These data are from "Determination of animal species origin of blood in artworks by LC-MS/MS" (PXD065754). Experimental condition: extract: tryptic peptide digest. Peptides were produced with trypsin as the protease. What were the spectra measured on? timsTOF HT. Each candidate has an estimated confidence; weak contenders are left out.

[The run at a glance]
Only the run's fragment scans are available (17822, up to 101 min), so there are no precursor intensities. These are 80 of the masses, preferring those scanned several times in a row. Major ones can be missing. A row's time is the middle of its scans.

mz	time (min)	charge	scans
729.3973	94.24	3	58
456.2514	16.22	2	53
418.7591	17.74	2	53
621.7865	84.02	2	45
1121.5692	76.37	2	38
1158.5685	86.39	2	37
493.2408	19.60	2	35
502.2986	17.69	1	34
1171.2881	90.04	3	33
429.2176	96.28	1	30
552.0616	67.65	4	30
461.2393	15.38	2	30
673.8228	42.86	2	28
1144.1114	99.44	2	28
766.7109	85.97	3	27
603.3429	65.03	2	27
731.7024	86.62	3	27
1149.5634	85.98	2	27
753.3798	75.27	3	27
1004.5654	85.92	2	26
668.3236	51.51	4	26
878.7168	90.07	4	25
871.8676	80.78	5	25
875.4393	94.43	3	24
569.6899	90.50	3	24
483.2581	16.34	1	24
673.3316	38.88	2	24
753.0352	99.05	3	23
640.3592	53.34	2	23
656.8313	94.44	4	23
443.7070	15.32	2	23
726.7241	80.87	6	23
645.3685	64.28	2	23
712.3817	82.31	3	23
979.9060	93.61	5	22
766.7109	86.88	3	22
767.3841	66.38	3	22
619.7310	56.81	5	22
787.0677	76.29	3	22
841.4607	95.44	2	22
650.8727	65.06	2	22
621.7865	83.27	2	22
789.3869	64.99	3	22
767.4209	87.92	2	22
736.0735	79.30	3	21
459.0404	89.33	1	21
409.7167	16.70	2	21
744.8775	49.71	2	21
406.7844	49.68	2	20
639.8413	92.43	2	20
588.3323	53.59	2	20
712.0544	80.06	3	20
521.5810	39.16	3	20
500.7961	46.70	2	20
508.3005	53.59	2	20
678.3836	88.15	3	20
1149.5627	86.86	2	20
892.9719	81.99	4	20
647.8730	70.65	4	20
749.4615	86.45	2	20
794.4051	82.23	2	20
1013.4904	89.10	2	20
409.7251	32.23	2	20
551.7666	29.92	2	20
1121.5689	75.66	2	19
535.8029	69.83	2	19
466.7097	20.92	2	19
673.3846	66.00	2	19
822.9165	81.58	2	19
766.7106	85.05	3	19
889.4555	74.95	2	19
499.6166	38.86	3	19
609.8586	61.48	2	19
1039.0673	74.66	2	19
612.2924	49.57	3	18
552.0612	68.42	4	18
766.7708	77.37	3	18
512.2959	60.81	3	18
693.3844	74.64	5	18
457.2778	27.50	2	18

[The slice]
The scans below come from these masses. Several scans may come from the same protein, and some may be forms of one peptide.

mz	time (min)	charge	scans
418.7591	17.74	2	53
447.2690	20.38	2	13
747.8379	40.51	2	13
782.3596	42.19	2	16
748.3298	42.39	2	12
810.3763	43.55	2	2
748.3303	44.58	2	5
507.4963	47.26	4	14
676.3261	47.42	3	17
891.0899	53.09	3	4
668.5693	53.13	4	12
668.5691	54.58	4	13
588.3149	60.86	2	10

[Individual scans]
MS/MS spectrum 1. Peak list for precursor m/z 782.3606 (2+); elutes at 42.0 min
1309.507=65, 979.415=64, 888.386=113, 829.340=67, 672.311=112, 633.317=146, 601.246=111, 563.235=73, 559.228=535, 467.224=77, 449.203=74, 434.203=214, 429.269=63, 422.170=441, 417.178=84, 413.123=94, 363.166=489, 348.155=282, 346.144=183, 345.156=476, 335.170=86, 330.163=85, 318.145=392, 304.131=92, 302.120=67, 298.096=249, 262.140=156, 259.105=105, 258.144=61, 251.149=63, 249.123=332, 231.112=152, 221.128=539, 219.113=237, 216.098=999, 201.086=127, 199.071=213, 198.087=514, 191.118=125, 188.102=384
Match: NTFAQ[Deamidated]LSELHC[Carbamidomethyl]DK
Estimated probability: 0.90
Other candidates: NTFAQLSELHC[Carbamidomethyl]DK via the M+1 peak (prob. 0.10)
A deamidated peptide is hard to tell from a heavier isotope of the unmodified one.
Labelled peaks for the first candidate: 216.098 b2 | 221.128 int(TF-CO) | 559.228 y4 | 198.087 b2-H2O | 363.166 b3 | 345.156 b3-H2O | 422.170 y3 | 188.102 a2 | 249.123 int(TF) | 348.155 int(FAQ[Deamidated]) | 298.096 int(HC[Carbamidomethyl]) | 219.113 int(FA) | 434.203 b4 | 199.071 b2-NH3 | 262.140 y2 | 231.112 int(TF-H2O) | 201.086 int(AQ[Deamidated]) | 191.118 int(FA-CO) | 888.386 y7 | 672.311 y5 | 413.123 int(HC[Carbamidomethyl]D) | 335.170 a3 | 330.163 int(Q[Deamidated]LS) | 417.178 b4-NH3 | 467.224 int(SELH) | 449.203 int(TFAQ[Deamidated]) | 251.149 int(LH)

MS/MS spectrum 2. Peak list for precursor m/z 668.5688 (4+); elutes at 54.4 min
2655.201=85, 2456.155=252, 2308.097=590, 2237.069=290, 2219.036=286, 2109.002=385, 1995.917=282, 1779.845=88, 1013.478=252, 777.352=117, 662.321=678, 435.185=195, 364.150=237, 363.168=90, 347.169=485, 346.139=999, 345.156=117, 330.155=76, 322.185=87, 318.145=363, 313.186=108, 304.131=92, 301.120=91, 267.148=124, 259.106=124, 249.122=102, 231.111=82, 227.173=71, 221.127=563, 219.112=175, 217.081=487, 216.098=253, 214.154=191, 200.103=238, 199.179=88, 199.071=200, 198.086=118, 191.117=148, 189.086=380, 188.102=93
Match: N[Deamidated]TFAQLSELHC[Carbamidomethyl]DKLHVDPENFR
Estimated probability: 0.75
Other candidates: n/a
Labelled peaks: 346.139 b3-H2O | 662.321 y5 | 2308.097 y19 | 221.127 int(TF-CO) | 217.081 b2 | 347.169 int(FAQ) | 2109.002 y17 | 189.086 a2 | 2237.069 y18 | 1995.917 y16 | 1013.478 y8 | 200.103 int(AQ) | 364.150 b3 | 199.071 b2-H2O | 435.185 b4 | 219.112 int(FA) | 191.117 int(FA-CO) | 777.352 y6 | 313.186 int(AQL) | 249.122 int(TF) | 1779.845 y14 | 322.185 y2 | 231.111 int(TF-H2O)

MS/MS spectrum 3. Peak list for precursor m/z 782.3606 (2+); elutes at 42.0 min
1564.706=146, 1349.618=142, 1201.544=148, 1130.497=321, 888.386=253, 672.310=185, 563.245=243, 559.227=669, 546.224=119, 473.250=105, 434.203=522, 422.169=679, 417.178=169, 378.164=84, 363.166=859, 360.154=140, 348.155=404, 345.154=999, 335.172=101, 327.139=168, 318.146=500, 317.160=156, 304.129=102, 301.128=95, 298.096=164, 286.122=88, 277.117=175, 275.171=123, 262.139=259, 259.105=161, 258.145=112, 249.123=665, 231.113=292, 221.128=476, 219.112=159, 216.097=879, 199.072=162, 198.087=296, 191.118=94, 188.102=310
The same precursor as scan 1 and at about the same time. The peaks in common include scan 1's b2, b3, b4, y2, y3, y4, y5 and y7.
Match: NTFAQ[Deamidated]LSELHC[Carbamidomethyl]DK
Estimated probability: 0.99
Other candidates: n/a
Labelled peaks: 345.154 b3-H2O | 216.097 b2 | 363.166 b3 | 422.169 y3 | 559.227 y4 | 249.123 int(TF) | 434.203 b4 | 221.128 int(TF-CO) | 348.155 int(FAQ[Deamidated]) | 188.102 a2 | 198.087 b2-H2O | 231.113 int(TF-H2O) | 262.139 y2 | 888.386 y7 | 563.245 b5 | 672.310 y5 | 417.178 b4-NH3 | 298.096 int(HC[Carbamidomethyl]) | 199.072 b2-NH3 | 219.112 int(FA) | 1201.544 y10 | 546.224 b5-NH3 | 335.172 a3 | 191.118 int(FA-CO)

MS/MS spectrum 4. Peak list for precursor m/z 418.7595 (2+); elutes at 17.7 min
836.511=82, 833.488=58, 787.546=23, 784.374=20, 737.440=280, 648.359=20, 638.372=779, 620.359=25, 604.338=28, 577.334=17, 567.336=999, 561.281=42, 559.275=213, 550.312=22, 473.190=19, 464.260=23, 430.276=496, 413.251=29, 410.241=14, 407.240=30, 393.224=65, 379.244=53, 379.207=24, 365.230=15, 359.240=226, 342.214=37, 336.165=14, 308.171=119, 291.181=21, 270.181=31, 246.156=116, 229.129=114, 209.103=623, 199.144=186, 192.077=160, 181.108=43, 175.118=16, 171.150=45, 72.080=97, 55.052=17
Match: VVAHALAR
Estimated probability: 0.99
Other candidates: n/a
Labelled peaks: 567.336 y5 | 638.372 y6 | 209.103 int(AH) | 430.276 y4 | 737.440 y7 | 359.240 y3 | 199.144 b2 | 308.171 int(VAH) | 246.156 y2 | 229.129 y2-NH3 | 72.080 Imm-V | 836.511 parent | 393.224 int(AHAL) | 379.244 a4 | 171.150 a2 | 181.108 int(AH-CO) | 342.214 y3-NH3 | 270.181 b3 | 407.240 b4 | 413.251 y4-NH3 | 379.207 int(VAHA) | 550.312 y5-NH3 | 175.118 y1 | 410.241 parent-NH3²⁺

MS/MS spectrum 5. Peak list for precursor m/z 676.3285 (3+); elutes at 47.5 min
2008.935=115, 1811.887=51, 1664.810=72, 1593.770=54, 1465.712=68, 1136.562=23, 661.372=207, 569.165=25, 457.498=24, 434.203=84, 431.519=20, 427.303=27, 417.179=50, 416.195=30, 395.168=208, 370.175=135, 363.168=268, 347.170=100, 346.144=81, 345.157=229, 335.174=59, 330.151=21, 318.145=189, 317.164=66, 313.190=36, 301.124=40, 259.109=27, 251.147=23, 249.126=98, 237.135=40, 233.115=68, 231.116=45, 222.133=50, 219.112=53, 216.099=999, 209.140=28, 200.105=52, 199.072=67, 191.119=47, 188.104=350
Against scan 1, this peptide measures about 463.26 Da heavier. Shared peaks include that scan's b2, b3 and b4.
Match: NTFAQLSELHC[Carbamidomethyl]DKLHVD
Estimated probability: 0.90
Other candidates: n/a
Labelled peaks: 216.099 b2 | 188.104 a2 | 363.168 b3 | 345.157 b3-H2O | 370.175 y3 | 347.170 int(FAQ) | 249.126 int(TF) | 434.203 b4 | 346.144 b3-NH3 | 1664.810 y14 | 1465.712 y12 | 233.115 y2 | 199.072 b2-NH3 | 335.174 a3 | 1593.770 y13 | 219.112 int(FA) | 200.105 int(AQ) | 1811.887 y15 | 417.179 b4-NH3 | 191.119 int(FA-CO) | 231.116 int(TF-H2O) | 237.135 int(HV) | 313.190 int(AQL) | 416.195 b4-H2O | 209.140 int(HV-CO) | 1136.562 y9

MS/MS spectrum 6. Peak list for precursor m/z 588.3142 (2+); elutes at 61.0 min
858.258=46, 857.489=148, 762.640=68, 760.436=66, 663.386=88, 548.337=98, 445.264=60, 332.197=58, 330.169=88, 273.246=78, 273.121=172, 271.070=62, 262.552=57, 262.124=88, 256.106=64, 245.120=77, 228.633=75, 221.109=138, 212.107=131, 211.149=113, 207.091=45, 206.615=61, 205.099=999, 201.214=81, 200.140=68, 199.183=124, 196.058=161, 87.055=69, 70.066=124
Match: GFNPPDLFIR
Estimated probability: 0.90
Other candidates: n/a
Labelled peaks: 205.099 b2 | 857.489 y7 | 70.066 Imm-P | 663.386 y5 | 87.055 Imm-N | 760.436 y6 | 332.197 y5²⁺

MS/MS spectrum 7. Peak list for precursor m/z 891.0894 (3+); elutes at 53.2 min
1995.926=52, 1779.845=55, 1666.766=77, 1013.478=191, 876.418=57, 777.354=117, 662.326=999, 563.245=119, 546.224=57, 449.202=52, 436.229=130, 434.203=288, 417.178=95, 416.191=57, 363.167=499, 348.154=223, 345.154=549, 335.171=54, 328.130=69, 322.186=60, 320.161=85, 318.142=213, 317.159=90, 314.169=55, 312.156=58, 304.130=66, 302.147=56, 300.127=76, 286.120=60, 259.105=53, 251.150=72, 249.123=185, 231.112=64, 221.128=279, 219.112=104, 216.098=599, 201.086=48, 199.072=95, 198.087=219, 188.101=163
Relative to scan 1, the neutral mass is about 1107.54 Da heavier. Shared peaks include scan 1's b2, b3 and b4. Shifted by that mass: scan 1's y4 to 1666.766 (y13 here), y5 to 1779.845 (y14 here), y7 to 1995.926 (y16 here).
Match: NTFAQ[Deamidated]LSELHC[Carbamidomethyl]DKLHVDPENFR
Estimated probability: 0.98
Other candidates: n/a
Labelled peaks: 662.326 y5 | 216.098 b2 | 345.154 b3-H2O | 363.167 b3 | 434.203 b4 | 221.128 int(TF-CO) | 348.154 int(FAQ[Deamidated]) | 198.087 b2-H2O | 1013.478 y8 | 249.123 int(TF) | 188.101 a2 | 436.229 y3 | 563.245 b5 | 777.354 y6 | 219.112 int(FA) | 199.072 b2-NH3 | 417.178 b4-NH3 | 320.161 int(TFA) | 1666.766 y13 | 251.150 int(LH) | 231.112 int(TF-H2O) | 322.186 y2 | 312.156 int(VDP) | 416.191 b4-H2O | 546.224 b5-NH3 | 876.418 y7 | 302.147 int(TFA-H2O) | 1779.845 y14 | 314.169 int(AQ[Deamidated]L) | 335.171 a3 | 449.202 int(TFAQ[Deamidated]) | 1995.926 y16 | 201.086 int(AQ[Deamidated])

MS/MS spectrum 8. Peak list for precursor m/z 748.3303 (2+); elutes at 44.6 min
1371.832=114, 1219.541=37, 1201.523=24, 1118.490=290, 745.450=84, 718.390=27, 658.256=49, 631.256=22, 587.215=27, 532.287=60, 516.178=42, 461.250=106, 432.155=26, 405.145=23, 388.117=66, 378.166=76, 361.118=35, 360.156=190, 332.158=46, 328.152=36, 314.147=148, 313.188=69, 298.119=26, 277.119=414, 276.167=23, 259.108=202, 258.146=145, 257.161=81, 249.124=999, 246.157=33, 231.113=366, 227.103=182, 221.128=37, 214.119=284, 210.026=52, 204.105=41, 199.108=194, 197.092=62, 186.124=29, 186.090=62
Match: EFTPEC[Carbamidomethyl]Q[Deamidated]AAWQK
Estimated probability: 0.75
Other candidates: n/a
Labelled peaks: 249.124 a2 | 277.119 b2 | 1118.490 y9 | 259.108 b2-H2O | 199.108 int(TP) | 360.156 b3-H2O | 227.103 int(PE) | 258.146 y2-NH3 | 461.250 y3 | 257.161 y2-H2O | 378.166 b3 | 532.287 y4 | 516.178 int(PEC[Carbamidomethyl]Q[Deamidated]) | 1219.541 y10 | 328.152 int(TPE) | 361.118 int(C[Carbamidomethyl]Q[Deamidated]A) | 587.215 int(PEC[Carbamidomethyl]Q[Deamidated]A) | 432.155 int(C[Carbamidomethyl]Q[Deamidated]AA) | 1201.523 y10-H2O

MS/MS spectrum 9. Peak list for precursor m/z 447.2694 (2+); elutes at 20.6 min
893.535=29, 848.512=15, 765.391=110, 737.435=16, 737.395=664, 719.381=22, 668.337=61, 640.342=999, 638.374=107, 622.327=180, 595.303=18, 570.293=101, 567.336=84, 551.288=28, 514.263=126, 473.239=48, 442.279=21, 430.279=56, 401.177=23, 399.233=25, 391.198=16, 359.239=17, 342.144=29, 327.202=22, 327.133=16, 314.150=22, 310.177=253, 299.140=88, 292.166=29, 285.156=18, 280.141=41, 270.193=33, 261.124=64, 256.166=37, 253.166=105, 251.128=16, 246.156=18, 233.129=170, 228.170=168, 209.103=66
Match: [Carbamidomethyl]-VVAHALAR
Estimated probability: 0.35
Other candidates: n/a
Labelled peaks: 228.170 a2 | 638.374 y6 | 567.336 y5 | 430.279 y4 | 256.166 b2 | 893.535 parent | 327.202 b3 | 246.156 y2 | 359.239 y3 | 737.435 y7

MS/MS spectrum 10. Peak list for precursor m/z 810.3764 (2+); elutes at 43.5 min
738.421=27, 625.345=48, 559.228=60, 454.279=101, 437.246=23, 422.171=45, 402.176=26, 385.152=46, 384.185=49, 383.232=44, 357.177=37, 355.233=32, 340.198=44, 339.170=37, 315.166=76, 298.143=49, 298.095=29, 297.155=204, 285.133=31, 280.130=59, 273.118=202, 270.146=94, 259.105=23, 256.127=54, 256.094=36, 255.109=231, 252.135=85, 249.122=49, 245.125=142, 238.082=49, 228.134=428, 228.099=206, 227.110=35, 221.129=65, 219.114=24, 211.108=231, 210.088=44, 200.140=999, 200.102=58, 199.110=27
Match: [Carbamidomethyl]-NTFAQLSELHC[Carbamidomethyl]DK
Estimated probability: 0.40
Other candidates: n/a
Labelled peaks: 255.109 b2-H2O | 273.118 b2 | 245.125 a2 | 559.228 y4 | 422.171 y3 | 256.094 b2-NH3 | 402.176 b3-H2O

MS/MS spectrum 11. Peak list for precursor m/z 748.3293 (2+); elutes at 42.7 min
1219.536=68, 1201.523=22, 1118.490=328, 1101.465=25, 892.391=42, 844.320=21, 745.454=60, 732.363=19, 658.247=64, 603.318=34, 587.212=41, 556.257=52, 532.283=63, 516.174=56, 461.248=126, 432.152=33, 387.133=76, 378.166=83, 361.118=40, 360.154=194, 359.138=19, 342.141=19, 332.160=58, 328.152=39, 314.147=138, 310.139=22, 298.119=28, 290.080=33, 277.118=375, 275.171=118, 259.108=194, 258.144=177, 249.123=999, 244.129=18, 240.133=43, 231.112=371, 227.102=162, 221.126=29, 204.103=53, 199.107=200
Match: EFTPEC[Carbamidomethyl]Q[Deamidated]AAWQK
Estimated probability: 0.99
Other candidates: n/a
Labelled peaks: 249.123 a2 | 277.118 b2 | 1118.490 y9 | 199.107 int(TP) | 259.108 b2-H2O | 360.154 b3-H2O | 258.144 y2-NH3 | 227.102 int(PE) | 461.248 y3 | 275.171 y2 | 378.166 b3 | 387.133 int(PEC[Carbamidomethyl]) | 1219.536 y10 | 658.247 int(PEC[Carbamidomethyl]Q[Deamidated]AA) | 532.283 y4 | 516.174 int(PEC[Carbamidomethyl]Q[Deamidated]) | 892.391 y7 | 587.212 int(PEC[Carbamidomethyl]Q[Deamidated]A) | 361.118 int(C[Carbamidomethyl]Q[Deamidated]A) | 603.318 y5 | 290.080 int(EC[Carbamidomethyl]) | 432.152 int(C[Carbamidomethyl]Q[Deamidated]AA) | 1101.465 y9-NH3 | 1201.523 y10-H2O | 732.363 y6

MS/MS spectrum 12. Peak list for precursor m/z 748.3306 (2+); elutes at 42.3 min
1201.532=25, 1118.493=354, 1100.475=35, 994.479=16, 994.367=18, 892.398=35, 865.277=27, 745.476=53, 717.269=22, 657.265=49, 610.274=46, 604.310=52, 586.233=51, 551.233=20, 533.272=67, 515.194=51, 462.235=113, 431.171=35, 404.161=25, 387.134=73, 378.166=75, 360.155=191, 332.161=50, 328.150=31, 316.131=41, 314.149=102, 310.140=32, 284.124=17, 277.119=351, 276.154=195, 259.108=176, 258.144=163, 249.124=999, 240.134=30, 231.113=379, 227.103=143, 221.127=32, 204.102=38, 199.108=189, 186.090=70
The same precursor as scan 11 and at about the same time. A modification may sit on another residue here, which would move the fragments between the two sites. Shared peaks include that scan's b2, b3, y7 and y9.
Match: EFTPEC[Carbamidomethyl]QAAWQ[Deamidated]K
Estimated probability: 0.98
Other candidates: n/a
Labelled peaks: 249.124 a2 | 1118.493 y9 | 277.119 b2 | 276.154 y2 | 360.155 b3-H2O | 199.108 int(TP) | 259.108 b2-H2O | 258.144 y2-H2O | 227.103 int(PE) | 462.235 y3 | 378.166 b3 | 387.134 int(PEC[Carbamidomethyl]) | 533.272 y4 | 604.310 y5 | 515.194 int(PEC[Carbamidomethyl]Q) | 586.233 int(PEC[Carbamidomethyl]QA) | 657.265 int(PEC[Carbamidomethyl]QAA) | 610.274 y10²⁺ | 316.131 int(WQ[Deamidated]) | 892.398 y7 | 431.171 int(C[Carbamidomethyl]QAA) | 1100.475 y9-H2O | 310.140 int(TPE-H2O) | 328.150 int(TPE) | 1201.532 y10-H2O | 551.233 y9-NH3²⁺

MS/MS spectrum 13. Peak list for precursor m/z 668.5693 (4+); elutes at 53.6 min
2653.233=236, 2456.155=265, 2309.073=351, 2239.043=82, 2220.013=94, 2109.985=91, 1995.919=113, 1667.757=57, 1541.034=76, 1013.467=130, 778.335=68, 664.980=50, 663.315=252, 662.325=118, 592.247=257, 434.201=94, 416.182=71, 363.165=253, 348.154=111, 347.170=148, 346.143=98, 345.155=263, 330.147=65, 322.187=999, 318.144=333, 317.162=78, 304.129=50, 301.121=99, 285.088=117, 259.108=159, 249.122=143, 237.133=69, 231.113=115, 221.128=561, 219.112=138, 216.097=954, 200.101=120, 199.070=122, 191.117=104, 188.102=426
Same neutral mass as scan 7, in a different charge state and at about the same time. A modification may sit on another residue here, which would move the fragments between the two sites. Shared peaks include that scan's b2, b3, b4 and y2.
Match: NTFAQLSELHC[Carbamidomethyl]DKLHVDPEN[Deamidated]FR
Estimated probability: 0.90
Other candidates: n/a
Labelled peaks: 322.187 y2 | 216.097 b2 | 221.128 int(TF-CO) | 188.102 a2 | 2309.073 y19 | 2456.155 y20 | 345.155 b3-H2O | 363.165 b3 | 663.315 y5 | 347.170 int(FAQ) | 249.122 int(TF) | 219.112 y3²⁺ | 199.070 b2-NH3 | 200.101 int(AQ) | 231.113 int(TF-H2O) | 346.143 b3-NH3 | 2220.013 y18-H2O | 434.201 b4 | 2109.985 y17 | 237.133 int(HV) | 778.335 y6 | 1667.757 y13

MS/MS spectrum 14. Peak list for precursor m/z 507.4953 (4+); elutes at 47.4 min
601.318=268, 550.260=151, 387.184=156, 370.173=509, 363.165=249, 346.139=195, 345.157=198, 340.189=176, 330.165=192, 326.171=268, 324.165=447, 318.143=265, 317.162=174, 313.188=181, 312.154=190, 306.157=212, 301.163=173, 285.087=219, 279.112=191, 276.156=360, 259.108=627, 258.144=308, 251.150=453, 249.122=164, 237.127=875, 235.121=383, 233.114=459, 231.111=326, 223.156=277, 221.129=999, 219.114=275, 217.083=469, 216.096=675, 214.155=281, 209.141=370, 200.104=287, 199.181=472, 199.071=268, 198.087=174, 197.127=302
The same neutral mass as scan 5, at another charge and at about the same time. Shared peaks include that scan's b2, b3, y2 and y3.
Match: NTFAQLSELHC[Carbamidomethyl]DKLHVD
Estimated probability: 0.60
Other candidates: n/a
Labelled peaks: 216.096 b2 | 370.173 y3 | 233.114 y2 | 199.071 b2-NH3 | 363.165 b3 | 345.157 b3-H2O | 346.139 b3-NH3 | 330.165 int(LSE) | 312.154 int(LSE-H2O) | 313.188 int(AQL) | 198.087 b2-H2O

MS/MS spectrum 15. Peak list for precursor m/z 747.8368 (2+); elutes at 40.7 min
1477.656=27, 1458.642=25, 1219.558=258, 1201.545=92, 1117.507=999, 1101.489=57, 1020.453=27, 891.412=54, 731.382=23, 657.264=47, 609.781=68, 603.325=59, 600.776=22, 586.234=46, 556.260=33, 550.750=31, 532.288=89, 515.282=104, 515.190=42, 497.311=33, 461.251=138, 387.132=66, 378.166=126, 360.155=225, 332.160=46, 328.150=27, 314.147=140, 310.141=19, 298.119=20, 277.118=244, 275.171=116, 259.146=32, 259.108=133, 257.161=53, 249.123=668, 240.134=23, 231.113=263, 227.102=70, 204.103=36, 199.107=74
Compared with scan 11, this peptide measures about 0.98 Da lighter. Shared peaks include that scan's b2, b3, y2, y3, y4 and y5. Moved by the same mass: that scan's y6 to 731.382, y7 to 891.412, y9 to 1117.507.
Match: EFTPEC[Carbamidomethyl]QAAWQK
Estimated probability: 0.99
Other candidates: n/a
Labelled peaks: 1117.507 y9 | 249.123 a2 | 277.118 b2 | 360.155 b3-H2O | 461.251 y3 | 259.108 b2-H2O | 378.166 b3 | 275.171 y2 | 532.288 y4 | 199.107 int(TP) | 227.102 int(PE) | 609.781 y10²⁺ | 387.132 int(PEC[Carbamidomethyl]) | 603.325 y5 | 891.412 y7 | 257.161 y2-H2O | 657.264 int(PEC[Carbamidomethyl]QAA) | 515.190 int(PEC[Carbamidomethyl]Q) | 550.750 y9-NH3²⁺ | 328.150 int(TPE) | 1020.453 y8 | 731.382 y6 | 600.776 y10-H2O²⁺ | 310.141 int(TPE-H2O)

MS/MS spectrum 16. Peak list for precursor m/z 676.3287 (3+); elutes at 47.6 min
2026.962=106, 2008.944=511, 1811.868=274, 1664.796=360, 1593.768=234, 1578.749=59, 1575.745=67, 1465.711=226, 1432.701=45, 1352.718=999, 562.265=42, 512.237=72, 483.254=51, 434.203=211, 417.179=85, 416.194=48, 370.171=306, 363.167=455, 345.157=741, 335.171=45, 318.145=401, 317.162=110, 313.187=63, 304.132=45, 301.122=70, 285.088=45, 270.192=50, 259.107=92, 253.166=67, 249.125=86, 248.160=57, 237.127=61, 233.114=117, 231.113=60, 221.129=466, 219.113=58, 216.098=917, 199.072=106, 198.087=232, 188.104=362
Same precursor as scan 5 and at about the same time. Recurring here: scan 5's b3, b4, y2, y3, y12, y13, y14 and y15.
Match: NTFAQLSELHC[Carbamidomethyl]DKLHVD
Estimated probability: 0.99
Other candidates: n/a
Labelled peaks: 216.098 b2 | 345.157 b3-H2O | 221.129 int(TF-CO) | 363.167 b3 | 188.104 a2 | 1664.796 y14 | 370.171 y3 | 1811.868 y15 | 1593.768 y13 | 198.087 b2-H2O | 1465.711 y12 | 434.203 b4 | 233.114 y2 | 199.072 b2-NH3 | 2026.962 parent | 249.125 int(TF) | 417.179 b4-NH3 | 512.237 y8²⁺ | 1575.745 y13-H2O | 313.187 int(AQL) | 231.113 int(TF-H2O) | 219.113 int(FA) | 483.254 y4 | 416.194 b4-H2O | 335.171 a3 | 562.265 b5

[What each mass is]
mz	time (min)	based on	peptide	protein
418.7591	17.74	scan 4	VVAHALAR	HBB (or a close relative)
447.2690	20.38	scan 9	[Carbamidomethyl]-VVAHALAR (only a guess)	HBB (or a close relative), if the peptide is right
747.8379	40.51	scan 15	EFTPEC[Carbamidomethyl]QAAWQK	HBB (or a close relative)
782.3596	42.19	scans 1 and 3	NTFAQ[Deamidated]LSELHC[Carbamidomethyl]DK	HBB (or a close relative)
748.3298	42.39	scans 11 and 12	EFTPEC[Carbamidomethyl]Q[Deamidated]AAWQK	HBB (or a close relative)
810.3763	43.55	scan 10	[Carbamidomethyl]-NTFAQLSELHC[Carbamidomethyl]DK (only a guess)	HBB (or a close relative), if the peptide is right
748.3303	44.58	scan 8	EFTPEC[Carbamidomethyl]Q[Deamidated]AAWQK (uncertain)	HBB (or a close relative), if the peptide is right
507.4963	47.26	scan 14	NTFAQLSELHC[Carbamidomethyl]DKLHVD (uncertain)	HBB (or a close relative), if the peptide is right
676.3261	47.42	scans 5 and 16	NTFAQLSELHC[Carbamidomethyl]DKLHVD	HBB (or a close relative)
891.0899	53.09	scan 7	NTFAQ[Deamidated]LSELHC[Carbamidomethyl]DKLHVDPENFR	HBB (or a close relative)
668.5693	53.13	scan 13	NTFAQLSELHC[Carbamidomethyl]DKLHVDPEN[Deamidated]FR	HBB (or a close relative)
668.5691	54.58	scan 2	N[Deamidated]TFAQLSELHC[Carbamidomethyl]DKLHVDPENFR (uncertain)	HBB (or a close relative), if the peptide is right
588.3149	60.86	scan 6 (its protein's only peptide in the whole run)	GFNPPDLFIR	Ig-like domain-containing protein (A0A8B9E2K2) (rests on one peptide)

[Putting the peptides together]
- Scans 1, 3, 4, 5, 7, 11, 12, 13, 15 and 16: 5 peptides of Hemoglobin beta A subunit (HBB, C7EM11). These scans cover residues 84-105, 122-133 and 137-144 of its 147 residues. 1 of the peptides could also come from a close relative. Scans 2, 8, 9, 10 and 14 may belong here too.